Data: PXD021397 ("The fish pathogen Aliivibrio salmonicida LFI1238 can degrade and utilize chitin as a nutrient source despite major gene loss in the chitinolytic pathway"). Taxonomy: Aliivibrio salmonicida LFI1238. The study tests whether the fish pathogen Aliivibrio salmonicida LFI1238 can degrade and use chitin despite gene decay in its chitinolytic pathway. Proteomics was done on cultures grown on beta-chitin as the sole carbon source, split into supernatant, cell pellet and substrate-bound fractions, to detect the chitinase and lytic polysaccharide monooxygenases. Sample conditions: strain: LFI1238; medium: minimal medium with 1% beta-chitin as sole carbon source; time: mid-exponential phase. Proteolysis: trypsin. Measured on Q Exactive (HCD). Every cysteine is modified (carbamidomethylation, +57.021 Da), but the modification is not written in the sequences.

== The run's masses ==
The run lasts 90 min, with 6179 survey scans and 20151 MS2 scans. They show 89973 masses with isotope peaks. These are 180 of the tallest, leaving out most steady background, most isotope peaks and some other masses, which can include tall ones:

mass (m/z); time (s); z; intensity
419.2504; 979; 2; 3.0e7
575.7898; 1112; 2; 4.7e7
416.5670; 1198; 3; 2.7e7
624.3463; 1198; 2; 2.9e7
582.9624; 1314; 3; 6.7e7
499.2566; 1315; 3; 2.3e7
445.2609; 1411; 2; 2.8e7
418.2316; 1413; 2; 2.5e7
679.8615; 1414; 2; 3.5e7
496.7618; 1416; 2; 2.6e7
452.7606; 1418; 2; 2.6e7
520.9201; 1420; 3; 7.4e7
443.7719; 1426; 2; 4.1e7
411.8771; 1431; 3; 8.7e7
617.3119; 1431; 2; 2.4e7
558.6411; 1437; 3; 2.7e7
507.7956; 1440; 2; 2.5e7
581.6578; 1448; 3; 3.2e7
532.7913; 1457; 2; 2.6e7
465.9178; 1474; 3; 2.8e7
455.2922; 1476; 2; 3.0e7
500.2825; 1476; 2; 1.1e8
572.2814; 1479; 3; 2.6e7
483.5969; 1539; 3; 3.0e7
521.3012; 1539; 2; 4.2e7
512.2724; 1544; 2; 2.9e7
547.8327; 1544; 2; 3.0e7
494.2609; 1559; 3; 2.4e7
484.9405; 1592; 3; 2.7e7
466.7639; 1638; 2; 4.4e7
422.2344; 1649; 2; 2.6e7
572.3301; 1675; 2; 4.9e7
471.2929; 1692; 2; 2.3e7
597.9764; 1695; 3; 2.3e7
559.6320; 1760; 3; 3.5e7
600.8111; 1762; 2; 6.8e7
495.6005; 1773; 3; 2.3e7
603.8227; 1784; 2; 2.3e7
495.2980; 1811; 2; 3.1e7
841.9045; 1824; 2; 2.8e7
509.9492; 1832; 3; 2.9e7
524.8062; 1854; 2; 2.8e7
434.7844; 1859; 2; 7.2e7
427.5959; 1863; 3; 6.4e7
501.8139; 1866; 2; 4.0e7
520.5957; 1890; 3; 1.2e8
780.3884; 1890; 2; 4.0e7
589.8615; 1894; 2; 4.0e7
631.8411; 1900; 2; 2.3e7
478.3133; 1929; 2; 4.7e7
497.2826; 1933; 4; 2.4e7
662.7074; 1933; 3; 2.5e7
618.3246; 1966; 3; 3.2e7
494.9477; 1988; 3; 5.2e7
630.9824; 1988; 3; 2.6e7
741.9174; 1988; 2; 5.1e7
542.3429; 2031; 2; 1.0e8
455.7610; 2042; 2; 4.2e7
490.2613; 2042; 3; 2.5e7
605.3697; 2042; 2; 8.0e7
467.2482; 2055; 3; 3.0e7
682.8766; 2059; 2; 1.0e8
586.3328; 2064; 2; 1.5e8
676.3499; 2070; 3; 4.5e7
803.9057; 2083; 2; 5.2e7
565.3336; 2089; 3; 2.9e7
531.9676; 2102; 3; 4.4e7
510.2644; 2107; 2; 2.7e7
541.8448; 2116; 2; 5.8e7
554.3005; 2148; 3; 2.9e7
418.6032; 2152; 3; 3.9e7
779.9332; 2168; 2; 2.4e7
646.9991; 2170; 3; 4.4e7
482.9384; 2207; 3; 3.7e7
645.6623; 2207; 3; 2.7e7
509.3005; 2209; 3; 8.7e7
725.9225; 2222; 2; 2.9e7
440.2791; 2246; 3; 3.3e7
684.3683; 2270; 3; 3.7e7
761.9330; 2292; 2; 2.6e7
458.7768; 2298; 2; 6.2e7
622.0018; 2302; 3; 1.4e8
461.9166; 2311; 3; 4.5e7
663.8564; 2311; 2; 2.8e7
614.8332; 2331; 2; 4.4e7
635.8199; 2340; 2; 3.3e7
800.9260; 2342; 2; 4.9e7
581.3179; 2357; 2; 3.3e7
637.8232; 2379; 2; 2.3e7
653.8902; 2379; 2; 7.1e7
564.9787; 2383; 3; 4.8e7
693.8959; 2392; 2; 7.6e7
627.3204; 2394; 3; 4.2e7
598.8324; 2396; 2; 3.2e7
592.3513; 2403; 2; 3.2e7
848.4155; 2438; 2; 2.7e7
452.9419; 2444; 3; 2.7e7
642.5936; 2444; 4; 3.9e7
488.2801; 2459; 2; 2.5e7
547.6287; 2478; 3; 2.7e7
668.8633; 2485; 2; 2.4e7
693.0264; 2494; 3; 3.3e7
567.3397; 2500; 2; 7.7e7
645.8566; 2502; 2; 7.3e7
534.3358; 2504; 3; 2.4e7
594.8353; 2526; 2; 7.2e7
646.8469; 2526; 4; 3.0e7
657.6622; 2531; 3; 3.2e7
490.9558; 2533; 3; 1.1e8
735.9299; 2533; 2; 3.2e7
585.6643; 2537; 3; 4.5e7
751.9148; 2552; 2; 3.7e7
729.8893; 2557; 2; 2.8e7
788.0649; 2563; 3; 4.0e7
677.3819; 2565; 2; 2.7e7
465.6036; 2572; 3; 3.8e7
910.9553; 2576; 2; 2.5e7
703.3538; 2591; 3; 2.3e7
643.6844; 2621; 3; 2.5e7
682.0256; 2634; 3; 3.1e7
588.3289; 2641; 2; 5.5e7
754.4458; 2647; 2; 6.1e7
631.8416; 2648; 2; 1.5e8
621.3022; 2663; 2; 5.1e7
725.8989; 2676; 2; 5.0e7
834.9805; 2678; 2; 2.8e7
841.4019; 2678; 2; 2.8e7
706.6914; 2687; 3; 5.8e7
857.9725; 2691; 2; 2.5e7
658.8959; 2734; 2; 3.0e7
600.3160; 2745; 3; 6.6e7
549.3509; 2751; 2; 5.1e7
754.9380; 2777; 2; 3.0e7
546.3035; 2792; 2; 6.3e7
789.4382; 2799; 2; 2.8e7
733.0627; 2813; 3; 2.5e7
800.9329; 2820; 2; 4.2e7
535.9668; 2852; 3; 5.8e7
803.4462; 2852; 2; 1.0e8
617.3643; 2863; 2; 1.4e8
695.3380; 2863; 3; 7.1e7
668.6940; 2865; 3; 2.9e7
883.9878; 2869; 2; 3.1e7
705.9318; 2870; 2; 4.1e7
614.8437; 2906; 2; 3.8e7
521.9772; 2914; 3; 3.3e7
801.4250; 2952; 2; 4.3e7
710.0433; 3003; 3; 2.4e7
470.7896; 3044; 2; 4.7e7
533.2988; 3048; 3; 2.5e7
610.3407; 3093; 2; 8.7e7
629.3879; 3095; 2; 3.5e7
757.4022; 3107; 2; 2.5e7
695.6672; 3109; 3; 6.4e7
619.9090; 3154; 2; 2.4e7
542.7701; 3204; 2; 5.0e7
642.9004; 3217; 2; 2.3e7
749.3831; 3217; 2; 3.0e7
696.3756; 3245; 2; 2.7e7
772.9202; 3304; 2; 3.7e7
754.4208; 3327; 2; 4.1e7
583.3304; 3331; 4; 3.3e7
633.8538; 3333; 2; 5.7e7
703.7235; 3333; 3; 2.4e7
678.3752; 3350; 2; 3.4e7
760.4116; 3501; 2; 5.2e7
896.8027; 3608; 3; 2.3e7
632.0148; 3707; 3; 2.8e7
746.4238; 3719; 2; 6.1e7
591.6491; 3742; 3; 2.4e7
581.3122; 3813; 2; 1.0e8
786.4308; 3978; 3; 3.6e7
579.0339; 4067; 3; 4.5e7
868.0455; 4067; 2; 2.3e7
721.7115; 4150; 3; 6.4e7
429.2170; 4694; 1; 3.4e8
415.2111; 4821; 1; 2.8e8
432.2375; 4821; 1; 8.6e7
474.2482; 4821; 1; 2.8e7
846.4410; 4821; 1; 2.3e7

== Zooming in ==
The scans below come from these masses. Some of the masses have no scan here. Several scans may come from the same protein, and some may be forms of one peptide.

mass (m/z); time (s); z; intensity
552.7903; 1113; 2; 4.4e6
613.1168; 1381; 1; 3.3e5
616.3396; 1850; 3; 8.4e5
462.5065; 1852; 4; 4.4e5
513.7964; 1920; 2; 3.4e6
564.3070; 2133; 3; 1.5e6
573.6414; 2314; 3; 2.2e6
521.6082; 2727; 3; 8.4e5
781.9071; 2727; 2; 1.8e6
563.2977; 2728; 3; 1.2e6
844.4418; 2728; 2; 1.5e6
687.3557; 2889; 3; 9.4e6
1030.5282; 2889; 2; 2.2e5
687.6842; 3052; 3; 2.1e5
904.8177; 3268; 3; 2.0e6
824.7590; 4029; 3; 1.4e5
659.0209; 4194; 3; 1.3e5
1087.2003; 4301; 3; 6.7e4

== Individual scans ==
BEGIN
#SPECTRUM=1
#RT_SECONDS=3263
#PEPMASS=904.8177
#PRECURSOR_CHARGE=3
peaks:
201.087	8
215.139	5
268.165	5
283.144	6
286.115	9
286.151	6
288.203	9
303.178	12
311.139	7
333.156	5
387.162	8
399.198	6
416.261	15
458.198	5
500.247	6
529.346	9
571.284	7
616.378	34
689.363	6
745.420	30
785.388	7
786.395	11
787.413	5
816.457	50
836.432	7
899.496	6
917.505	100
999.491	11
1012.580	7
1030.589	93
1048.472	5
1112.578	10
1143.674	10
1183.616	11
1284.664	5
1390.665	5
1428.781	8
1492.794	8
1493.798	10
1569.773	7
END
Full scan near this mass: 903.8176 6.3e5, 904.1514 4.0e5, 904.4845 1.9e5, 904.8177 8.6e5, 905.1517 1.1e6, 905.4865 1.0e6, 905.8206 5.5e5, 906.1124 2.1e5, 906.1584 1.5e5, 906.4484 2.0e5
Peak assignments:
mz,ion
201.087,AE internal
215.139,LT internal
283.144,FY-CO internal
286.115,GGGN internal
286.151,y2-NH3
303.178,y2
311.139,FY internal
333.156,FGQ internal
416.261,y3
500.247,b8²⁺
529.346,y4
616.378,y5
689.363,b6
745.420,y6
785.388,b15²⁺
816.457,y7
836.432,b7
899.496,y8-H2O
917.505,y8
999.491,b8
1012.580,y9-H2O
1030.589,y9
1112.578,b9
1143.674,y10
1183.616,b10
1284.664,b11
1428.781,y14
1569.773,b15
ID: IKDFGQFYLATGGGNILTAESLLQR
Estimated probability: 0.99
Alternatives: nothing close

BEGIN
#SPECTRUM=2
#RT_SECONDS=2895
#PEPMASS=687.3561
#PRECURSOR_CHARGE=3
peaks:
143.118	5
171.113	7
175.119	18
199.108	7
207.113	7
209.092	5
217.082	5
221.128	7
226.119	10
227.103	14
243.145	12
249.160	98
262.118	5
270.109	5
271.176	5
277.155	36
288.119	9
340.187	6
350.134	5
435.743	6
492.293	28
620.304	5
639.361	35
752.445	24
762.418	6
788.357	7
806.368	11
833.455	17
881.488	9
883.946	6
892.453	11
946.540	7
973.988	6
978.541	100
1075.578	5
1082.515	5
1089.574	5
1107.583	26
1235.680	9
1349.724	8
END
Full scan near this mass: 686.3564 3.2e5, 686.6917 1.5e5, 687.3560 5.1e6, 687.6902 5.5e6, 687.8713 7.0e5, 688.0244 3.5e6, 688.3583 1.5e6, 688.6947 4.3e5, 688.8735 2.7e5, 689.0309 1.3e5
Peak assignments:
mz,ion
175.119,y1
199.108,EP-CO internal
209.092,EP-H2O internal
217.082,DT internal
227.103,EP internal
243.145,NK internal
249.160,a2
262.118,FN internal
270.109,ADT-H2O internal
271.176,y2-NH3
277.155,b2
288.119,ADT internal
340.187,PEL internal
350.134,YAD internal
492.293,y4
639.361,y5
752.445,y6
881.488,y7
883.946,y15-NH3²⁺
892.453,y15²⁺
973.988,y16²⁺
978.541,y8
1082.515,b9
1089.574,y9-H2O
1107.583,y9
1235.680,y10
1349.724,y11
ID: LYADTFNKEPELFGFIR
Estimated probability: 0.99
Alternatives: nothing close

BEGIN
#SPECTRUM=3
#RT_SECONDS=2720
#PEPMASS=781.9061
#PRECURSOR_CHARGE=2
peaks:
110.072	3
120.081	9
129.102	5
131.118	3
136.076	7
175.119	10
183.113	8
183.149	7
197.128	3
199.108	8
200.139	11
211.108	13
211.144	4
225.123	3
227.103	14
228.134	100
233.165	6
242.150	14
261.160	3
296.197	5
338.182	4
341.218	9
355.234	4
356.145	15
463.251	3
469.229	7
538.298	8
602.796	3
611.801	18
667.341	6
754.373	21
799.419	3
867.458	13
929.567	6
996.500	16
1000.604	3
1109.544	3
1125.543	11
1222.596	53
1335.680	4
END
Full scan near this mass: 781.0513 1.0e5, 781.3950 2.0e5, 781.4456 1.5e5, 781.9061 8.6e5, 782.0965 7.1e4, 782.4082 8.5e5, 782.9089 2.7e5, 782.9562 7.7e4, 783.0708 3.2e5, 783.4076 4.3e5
Peak assignments:
mz,ion
136.076,imm. Y
175.119,y1
183.149,LP-CO internal
199.108,PE-CO internal
200.139,a2
211.108,b2-NH3
211.144,LP internal
227.103,PE internal
228.134,b2
338.182,y2
341.218,b3
356.145,PEE internal
469.229,LPEE internal
538.298,y4
602.796,y10-H2O²⁺
611.801,y10²⁺
667.341,y5
754.373,y6
867.458,y7
996.500,y8
1125.543,y9
1222.596,y10
1335.680,y11
ID: INLPEEISESIYR
Estimated probability: 0.99
Alternatives: nothing close

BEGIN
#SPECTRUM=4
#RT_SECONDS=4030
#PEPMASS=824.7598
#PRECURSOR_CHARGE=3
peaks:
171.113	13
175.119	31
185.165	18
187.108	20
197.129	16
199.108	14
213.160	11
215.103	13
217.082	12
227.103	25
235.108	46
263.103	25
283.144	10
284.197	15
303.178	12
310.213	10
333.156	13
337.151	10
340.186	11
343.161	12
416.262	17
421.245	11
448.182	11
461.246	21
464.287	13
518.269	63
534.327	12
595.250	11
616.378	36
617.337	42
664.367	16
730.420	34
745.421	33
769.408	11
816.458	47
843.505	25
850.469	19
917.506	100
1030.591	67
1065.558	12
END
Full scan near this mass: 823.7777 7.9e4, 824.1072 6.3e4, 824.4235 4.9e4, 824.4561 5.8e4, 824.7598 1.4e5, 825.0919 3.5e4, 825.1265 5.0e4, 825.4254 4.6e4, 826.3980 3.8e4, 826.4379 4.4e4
Peak assignments:
mz,ion
175.119,y1
217.082,ES internal
235.108,a2
263.103,b2
303.178,y2
333.156,FGQ internal
416.262,y3
448.182,b4
595.250,b5
616.378,y5
745.421,y6
816.458,y7
917.506,y8
1030.591,y9
ID: DFGQFYLATGGGNILTAESLLQR as its M+1 isotope
Estimated probability: 0.98
Alternatives: nothing close

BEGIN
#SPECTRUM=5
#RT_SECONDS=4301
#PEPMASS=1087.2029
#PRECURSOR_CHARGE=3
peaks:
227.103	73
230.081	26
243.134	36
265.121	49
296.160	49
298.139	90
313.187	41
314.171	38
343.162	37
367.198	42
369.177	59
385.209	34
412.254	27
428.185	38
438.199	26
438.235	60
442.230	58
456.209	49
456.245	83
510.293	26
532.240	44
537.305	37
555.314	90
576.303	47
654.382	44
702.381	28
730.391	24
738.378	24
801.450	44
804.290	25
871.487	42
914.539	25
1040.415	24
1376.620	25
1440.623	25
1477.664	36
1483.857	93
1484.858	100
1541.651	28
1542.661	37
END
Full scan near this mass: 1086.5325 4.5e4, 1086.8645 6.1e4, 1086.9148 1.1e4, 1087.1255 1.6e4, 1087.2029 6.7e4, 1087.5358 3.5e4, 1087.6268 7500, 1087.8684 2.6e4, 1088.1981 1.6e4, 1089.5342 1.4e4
Peak assignments: no ion series assigned
ID: no peptide assigned

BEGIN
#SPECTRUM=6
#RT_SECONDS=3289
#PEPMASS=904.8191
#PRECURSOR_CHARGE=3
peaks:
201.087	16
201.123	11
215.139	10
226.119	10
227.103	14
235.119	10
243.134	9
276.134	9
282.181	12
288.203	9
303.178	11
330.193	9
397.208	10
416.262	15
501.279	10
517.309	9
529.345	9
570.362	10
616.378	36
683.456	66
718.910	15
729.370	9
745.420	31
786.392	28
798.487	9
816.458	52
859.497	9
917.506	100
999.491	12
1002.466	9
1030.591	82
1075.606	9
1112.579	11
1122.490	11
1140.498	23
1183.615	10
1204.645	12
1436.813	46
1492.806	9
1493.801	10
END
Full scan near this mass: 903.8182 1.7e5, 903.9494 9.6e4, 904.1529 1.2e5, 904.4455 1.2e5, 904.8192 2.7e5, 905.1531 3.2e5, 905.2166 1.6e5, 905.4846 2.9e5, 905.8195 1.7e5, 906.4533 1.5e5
Same precursor as scan 1 and at about the same time. The peaks in common include scan 1's y2, y3, y4, y5, y6, y7, y8 and y9.
Peak assignments:
mz,ion
201.087,AE internal
201.123,SL internal
215.139,LT internal
276.134,QF internal
303.178,y2
416.262,y3
529.345,y4
616.378,y5
745.420,y6
816.458,y7
917.506,y8
999.491,b8
1030.591,y9
1112.579,b9
1183.615,b10
ID: IKDFGQFYLATGGGNILTAESLLQR
Estimated probability: 0.90
Alternatives: nothing close

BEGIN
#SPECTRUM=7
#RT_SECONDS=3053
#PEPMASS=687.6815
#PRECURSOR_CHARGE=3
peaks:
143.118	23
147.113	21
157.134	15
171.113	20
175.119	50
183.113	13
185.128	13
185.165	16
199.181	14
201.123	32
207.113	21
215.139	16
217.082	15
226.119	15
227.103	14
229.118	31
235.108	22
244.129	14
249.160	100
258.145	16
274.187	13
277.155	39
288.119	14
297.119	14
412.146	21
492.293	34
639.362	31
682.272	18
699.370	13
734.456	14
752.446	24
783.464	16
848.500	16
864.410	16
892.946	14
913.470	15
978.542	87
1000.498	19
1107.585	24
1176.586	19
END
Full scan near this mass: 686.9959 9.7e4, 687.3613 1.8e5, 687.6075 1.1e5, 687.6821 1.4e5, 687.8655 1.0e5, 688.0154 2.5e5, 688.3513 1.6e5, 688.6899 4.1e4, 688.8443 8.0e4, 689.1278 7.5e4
Relative to scan 2, the neutral mass is about 0.98 Da heavier. The peaks in common include that scan's b2, y1, y4, y5, y6, y8 and y9. Moved by the same mass, divided by the ion's charge: that scan's y15²⁺ to 892.946.
Peak assignments:
mz,ion
175.119,y1
207.113,YA-CO internal
217.082,DT internal
227.103,EP internal
235.108,YA internal
244.129,N(+0.98)K internal
249.160,a2
258.145,KE internal
277.155,b2
288.119,ADT internal
492.293,y4
639.362,y5
752.446,y6
892.946,y15²⁺
978.542,y8
1107.585,y9
ID: LYADTFN(+0.98)KEPELFGFIR
Estimated probability: 0.80
Alternatives: none of these [0.20]

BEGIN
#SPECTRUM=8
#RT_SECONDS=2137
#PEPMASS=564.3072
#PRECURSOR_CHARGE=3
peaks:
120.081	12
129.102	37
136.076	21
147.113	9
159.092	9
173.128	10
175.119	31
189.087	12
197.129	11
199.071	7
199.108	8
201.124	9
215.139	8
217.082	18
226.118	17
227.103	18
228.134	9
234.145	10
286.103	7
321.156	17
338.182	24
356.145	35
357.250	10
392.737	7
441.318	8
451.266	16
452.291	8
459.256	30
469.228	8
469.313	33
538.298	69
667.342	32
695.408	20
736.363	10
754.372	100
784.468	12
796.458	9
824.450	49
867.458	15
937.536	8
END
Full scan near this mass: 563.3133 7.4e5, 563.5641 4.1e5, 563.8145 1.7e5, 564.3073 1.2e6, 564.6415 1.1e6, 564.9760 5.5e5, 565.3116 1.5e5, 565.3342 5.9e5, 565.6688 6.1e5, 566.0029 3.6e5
Relative to scan 3, the neutral mass is about 128.10 Da heavier. The peaks in common include that scan's y1, y2, y4, y5, y6 and y7. Moved by the same mass: scan 3's b3 to 469.313 (b4 here).
Peak assignments:
mz,ion
136.076,imm. Y
173.128,IS-CO internal
175.119,y1
189.087,SE-CO internal
199.071,SE-H2O internal
199.108,PE-CO internal
201.124,IS internal
217.082,SE internal
227.103,PE internal
228.134,IN internal
321.156,y2-NH3
338.182,y2
356.145,PEE internal
441.318,a4
451.266,y3
452.291,b4-NH3
469.228,LPEE internal
469.313,b4
538.298,y4
667.342,y5
695.408,b6
736.363,y6-H2O
754.372,y6
796.458,a7
824.450,b7
867.458,y7
937.536,b8
ID: KINLPEEISESIYR
Estimated probability: 0.99
Alternatives: nothing close

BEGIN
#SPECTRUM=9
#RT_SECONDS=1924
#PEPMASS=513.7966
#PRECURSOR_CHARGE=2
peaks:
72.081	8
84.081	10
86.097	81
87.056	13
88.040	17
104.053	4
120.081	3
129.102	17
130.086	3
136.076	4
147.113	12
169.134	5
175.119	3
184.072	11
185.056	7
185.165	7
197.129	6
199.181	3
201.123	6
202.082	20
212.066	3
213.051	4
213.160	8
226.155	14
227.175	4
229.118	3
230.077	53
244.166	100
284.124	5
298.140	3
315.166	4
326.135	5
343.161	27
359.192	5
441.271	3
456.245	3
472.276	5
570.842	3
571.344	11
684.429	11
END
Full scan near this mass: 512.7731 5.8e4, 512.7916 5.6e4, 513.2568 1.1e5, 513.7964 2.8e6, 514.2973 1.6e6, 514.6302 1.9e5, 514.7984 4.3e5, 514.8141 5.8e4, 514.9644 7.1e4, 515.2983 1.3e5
Peak assignments:
mz,ion
72.081,imm. V
84.081,imm. K-NH3
86.097,imm. L/I
87.056,a1
88.040,imm. D
129.102,y1-H2O
130.086,y1-NH3
147.113,y1
185.165,LV-CO internal
199.181,IL-CO internal
201.123,DI-CO internal
202.082,a2
212.066,b2-H2O
213.051,b2-NH3
213.160,LV internal
226.155,y2-H2O
227.175,IL internal
229.118,DI internal
230.077,b2
244.166,y2
315.166,a3
326.135,b3-NH3
343.161,b3
359.192,y3
441.271,DILV internal
456.245,b4
472.276,y4
571.344,y5
684.429,y6
ID: NDILVLDPK
Estimated probability: 0.99
Alternatives: nothing close

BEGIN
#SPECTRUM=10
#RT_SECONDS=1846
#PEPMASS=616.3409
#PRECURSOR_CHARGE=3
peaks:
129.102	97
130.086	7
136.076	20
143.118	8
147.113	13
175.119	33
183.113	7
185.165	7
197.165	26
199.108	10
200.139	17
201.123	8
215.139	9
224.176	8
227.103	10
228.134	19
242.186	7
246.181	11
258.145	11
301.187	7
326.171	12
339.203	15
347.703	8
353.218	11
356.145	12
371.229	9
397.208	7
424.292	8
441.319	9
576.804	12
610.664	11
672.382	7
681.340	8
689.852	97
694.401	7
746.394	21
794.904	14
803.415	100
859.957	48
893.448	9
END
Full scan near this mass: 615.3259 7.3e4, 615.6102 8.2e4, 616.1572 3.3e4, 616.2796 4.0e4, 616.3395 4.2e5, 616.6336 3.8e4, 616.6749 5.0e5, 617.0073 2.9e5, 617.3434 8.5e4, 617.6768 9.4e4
Peak assignments:
mz,ion
136.076,imm. Y
175.119,y1
183.113,IS-H2O internal
199.108,PE-CO internal
200.139,IN-CO internal
201.123,IS internal
224.176,b2-H2O
227.103,PE internal
228.134,IN internal
242.186,b2
339.203,b3-NH3
347.703,y5²⁺
356.145,PEE internal
576.804,y9²⁺
610.664,precursor-NH3³⁺
681.340,y11-NH3²⁺
689.852,y11²⁺
694.401,y5
746.394,y12²⁺
794.904,y13-NH3²⁺
803.415,y13²⁺
859.957,y14²⁺
893.448,y7-NH3
ID: KINLPEEISESIYRR
Estimated probability: 0.99
Alternatives: nothing close

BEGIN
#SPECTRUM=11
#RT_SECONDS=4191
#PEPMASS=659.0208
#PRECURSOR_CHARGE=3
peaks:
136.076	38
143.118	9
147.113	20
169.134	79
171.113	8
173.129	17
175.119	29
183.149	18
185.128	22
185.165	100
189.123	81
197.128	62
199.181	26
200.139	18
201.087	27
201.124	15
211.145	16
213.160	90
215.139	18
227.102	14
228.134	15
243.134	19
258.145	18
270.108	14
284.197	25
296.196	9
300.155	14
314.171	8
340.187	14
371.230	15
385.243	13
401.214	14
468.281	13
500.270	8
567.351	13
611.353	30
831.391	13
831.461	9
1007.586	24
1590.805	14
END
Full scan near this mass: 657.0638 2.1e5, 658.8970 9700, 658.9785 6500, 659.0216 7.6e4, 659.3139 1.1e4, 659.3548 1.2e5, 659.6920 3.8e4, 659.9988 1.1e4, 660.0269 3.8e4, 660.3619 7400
Peak assignments:
mz,ion
171.113,y2-H2O
185.165,a2
189.123,y2
213.160,b2
284.197,b3
296.196,PVV internal
314.171,LAE internal
340.187,LEP internal
371.230,LEK internal
385.243,y4
468.281,KLEP internal
500.270,b5
831.391,b8
1590.805,b14
ID: VLAESMAEFLEKLEPVVA
Estimated probability: 0.90
Alternatives: nothing close

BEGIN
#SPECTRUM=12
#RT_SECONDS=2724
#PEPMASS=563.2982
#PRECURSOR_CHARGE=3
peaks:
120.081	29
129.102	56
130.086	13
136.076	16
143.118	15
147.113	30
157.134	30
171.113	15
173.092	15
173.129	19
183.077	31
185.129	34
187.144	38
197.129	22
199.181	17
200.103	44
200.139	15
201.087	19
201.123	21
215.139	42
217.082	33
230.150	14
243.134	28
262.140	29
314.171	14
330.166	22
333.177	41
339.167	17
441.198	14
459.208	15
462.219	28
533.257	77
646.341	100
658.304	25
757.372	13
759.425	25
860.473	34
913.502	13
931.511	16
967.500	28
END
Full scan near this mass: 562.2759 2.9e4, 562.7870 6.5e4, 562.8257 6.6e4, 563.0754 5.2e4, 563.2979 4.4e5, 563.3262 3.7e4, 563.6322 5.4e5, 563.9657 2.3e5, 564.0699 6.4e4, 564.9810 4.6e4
Peak assignments:
mz,ion
129.102,y1-H2O
130.086,y1-NH3
143.118,VA-CO internal
147.113,y1
157.134,IA-CO internal
171.113,VA internal
173.092,AT internal
183.077,b2-NH3
185.129,IA internal
187.144,TI-CO internal
197.129,TI-H2O internal
200.103,b2
201.087,AE internal
215.139,TI internal
217.082,SE internal
243.134,EL internal
262.140,y2
314.171,IAE internal
330.166,SEL internal
333.177,y3
459.208,SELE internal
462.219,y4
533.257,y5
646.341,y6
658.304,b6
757.372,b7
759.425,y7
860.473,y8
913.502,y9-H2O
931.511,y9
ID: AQSELEVATIIAEADK
Estimated probability: 0.99
Alternatives: nothing close

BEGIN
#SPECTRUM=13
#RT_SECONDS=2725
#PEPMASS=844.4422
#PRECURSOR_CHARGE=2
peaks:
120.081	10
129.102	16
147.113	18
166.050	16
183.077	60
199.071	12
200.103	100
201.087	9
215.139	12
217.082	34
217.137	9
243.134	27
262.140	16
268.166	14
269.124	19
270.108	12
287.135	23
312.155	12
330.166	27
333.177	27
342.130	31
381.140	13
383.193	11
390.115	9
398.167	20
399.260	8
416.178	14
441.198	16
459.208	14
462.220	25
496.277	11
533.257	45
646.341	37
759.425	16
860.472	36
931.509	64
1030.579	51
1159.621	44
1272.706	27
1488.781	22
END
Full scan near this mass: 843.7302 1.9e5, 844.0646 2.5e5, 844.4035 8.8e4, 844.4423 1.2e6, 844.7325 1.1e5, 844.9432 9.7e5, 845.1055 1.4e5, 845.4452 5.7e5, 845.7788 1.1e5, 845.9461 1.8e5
Same neutral mass as scan 12, at another charge and at about the same time. The peaks in common include that scan's y2, y3, y4, y5, y6, y7, y8 and y9.
Peak assignments:
mz,ion
129.102,y1-H2O
147.113,y1
183.077,b2-NH3
199.071,SE-H2O internal
200.103,b2
201.087,AE internal
215.139,TI internal
217.082,SE internal
243.134,EL internal
262.140,y2
269.124,b3-H2O
270.108,b3-NH3
287.135,b3
312.155,SEL-H2O internal
330.166,SEL internal
333.177,y3
398.167,b4-H2O
399.260,ATII internal
416.178,b4
459.208,SELE internal
462.220,y4
533.257,y5
646.341,y6
759.425,y7
860.472,y8
931.509,y9
1030.579,y10
1159.621,y11
1272.706,y12
1488.781,y14
ID: AQSELEVATIIAEADK
Estimated probability: 0.99
Alternatives: nothing close

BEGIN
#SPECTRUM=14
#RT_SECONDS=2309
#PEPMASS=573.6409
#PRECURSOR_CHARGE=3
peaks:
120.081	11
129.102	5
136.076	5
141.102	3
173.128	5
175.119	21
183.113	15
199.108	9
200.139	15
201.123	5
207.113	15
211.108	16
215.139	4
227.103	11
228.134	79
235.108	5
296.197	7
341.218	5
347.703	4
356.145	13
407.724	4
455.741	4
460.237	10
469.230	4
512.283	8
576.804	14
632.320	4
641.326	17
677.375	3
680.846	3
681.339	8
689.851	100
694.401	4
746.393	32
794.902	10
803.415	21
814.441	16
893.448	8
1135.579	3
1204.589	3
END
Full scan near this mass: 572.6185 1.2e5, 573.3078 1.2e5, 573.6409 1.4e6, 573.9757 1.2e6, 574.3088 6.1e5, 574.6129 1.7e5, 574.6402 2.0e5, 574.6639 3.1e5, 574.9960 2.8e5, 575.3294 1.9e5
Compared with scan 10, this peptide measures about 128.10 Da lighter. Recurring here: scan 10's y1, y5, y5²⁺, y9²⁺, y11²⁺, y12²⁺ and y13²⁺.
Peak assignments:
mz,ion
136.076,imm. Y
173.128,IS-CO internal
175.119,y1
183.113,IS-H2O internal
199.108,PE-CO internal
200.139,a2
201.123,IS internal
211.108,b2-NH3
227.103,PE internal
228.134,b2
341.218,b3
347.703,y5²⁺
356.145,PEE internal
455.741,y7²⁺
460.237,y11³⁺
469.230,LPEE internal
512.283,y8²⁺
576.804,y9²⁺
632.320,y10-H2O²⁺
641.326,y10²⁺
677.375,y5-NH3
680.846,y11-H2O²⁺
681.339,y11-NH3²⁺
689.851,y11²⁺
694.401,y5
746.393,y12²⁺
794.902,y13-NH3²⁺
803.415,y13²⁺
893.448,y7-NH3
1135.579,y9-NH3
ID: INLPEEISESIYRR
Estimated probability: 0.99
Alternatives: nothing close

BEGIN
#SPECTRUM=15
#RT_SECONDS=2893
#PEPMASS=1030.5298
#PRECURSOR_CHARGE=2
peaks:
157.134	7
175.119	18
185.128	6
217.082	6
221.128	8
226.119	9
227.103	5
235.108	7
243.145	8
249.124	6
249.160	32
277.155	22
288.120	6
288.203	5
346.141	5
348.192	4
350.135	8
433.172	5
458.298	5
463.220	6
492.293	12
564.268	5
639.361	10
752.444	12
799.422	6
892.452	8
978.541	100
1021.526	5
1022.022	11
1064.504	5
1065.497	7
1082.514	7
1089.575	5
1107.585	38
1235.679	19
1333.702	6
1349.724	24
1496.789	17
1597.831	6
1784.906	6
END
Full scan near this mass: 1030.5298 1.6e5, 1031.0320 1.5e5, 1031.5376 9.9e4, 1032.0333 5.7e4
The same neutral mass as scan 2, in a different charge state and at about the same time. Shared peaks include that scan's y4, y5, y6, y8, y9, y10, y11 and y15²⁺.
Peak assignments:
mz,ion
175.119,y1
217.082,DT internal
221.128,TF-CO internal
227.103,EP internal
235.108,YA internal
243.145,NK internal
249.124,TF internal
249.160,a2
277.155,b2
288.120,ADT internal
288.203,y2
348.192,b3
350.135,YAD internal
463.220,b4
492.293,y4
564.268,b5
639.361,y5
752.444,y6
799.422,y13²⁺
892.452,y15²⁺
978.541,y8
1021.526,precursor-H2O²⁺
1022.022,precursor-NH3²⁺
1064.504,b9-H2O
1065.497,b9-NH3
1082.514,b9
1089.575,y9-H2O
1107.585,y9
1235.679,y10
1349.724,y11
1496.789,y12
1597.831,y13
ID: LYADTFNKEPELFGFIR
Estimated probability: 0.99
Alternatives: nothing close

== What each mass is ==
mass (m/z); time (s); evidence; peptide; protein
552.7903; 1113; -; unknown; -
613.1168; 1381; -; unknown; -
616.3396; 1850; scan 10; KINLPEEISESIYRR; hflC
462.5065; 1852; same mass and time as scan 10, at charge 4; KINLPEEISESIYRR; hflC
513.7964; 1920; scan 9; NDILVLDPK; hflC
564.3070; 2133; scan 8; KINLPEEISESIYR; hflC
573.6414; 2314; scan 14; INLPEEISESIYRR; hflC
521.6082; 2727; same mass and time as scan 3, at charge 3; INLPEEISESIYR; hflC
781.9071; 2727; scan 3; INLPEEISESIYR; hflC
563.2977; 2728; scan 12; AQSELEVATIIAEADK; hflC
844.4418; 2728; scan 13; AQSELEVATIIAEADK; hflC
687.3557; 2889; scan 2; LYADTFNKEPELFGFIR; hflC
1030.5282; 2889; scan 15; LYADTFNKEPELFGFIR; hflC
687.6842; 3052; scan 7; LYADTFN(+0.98)KEPELFGFIR (uncertain); hflC, if the peptide is right
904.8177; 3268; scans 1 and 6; IKDFGQFYLATGGGNILTAESLLQR; hflC
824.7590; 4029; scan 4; DFGQFYLATGGGNILTAESLLQR as its M+1 isotope; hflC
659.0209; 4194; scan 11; VLAESMAEFLEKLEPVVA; syd
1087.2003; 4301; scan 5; unknown; -

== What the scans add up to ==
- Scans 1, 2, 3, 4, 6, 8, 9, 10, 12, 13, 14 and 15: 9 peptides of Protein HflC (hflC, B6EMQ4). These scans cover residues 97-121, 173-187, 212-227, 243-259 and 272-280 of its 294 residues. Scan 7 may belong here too.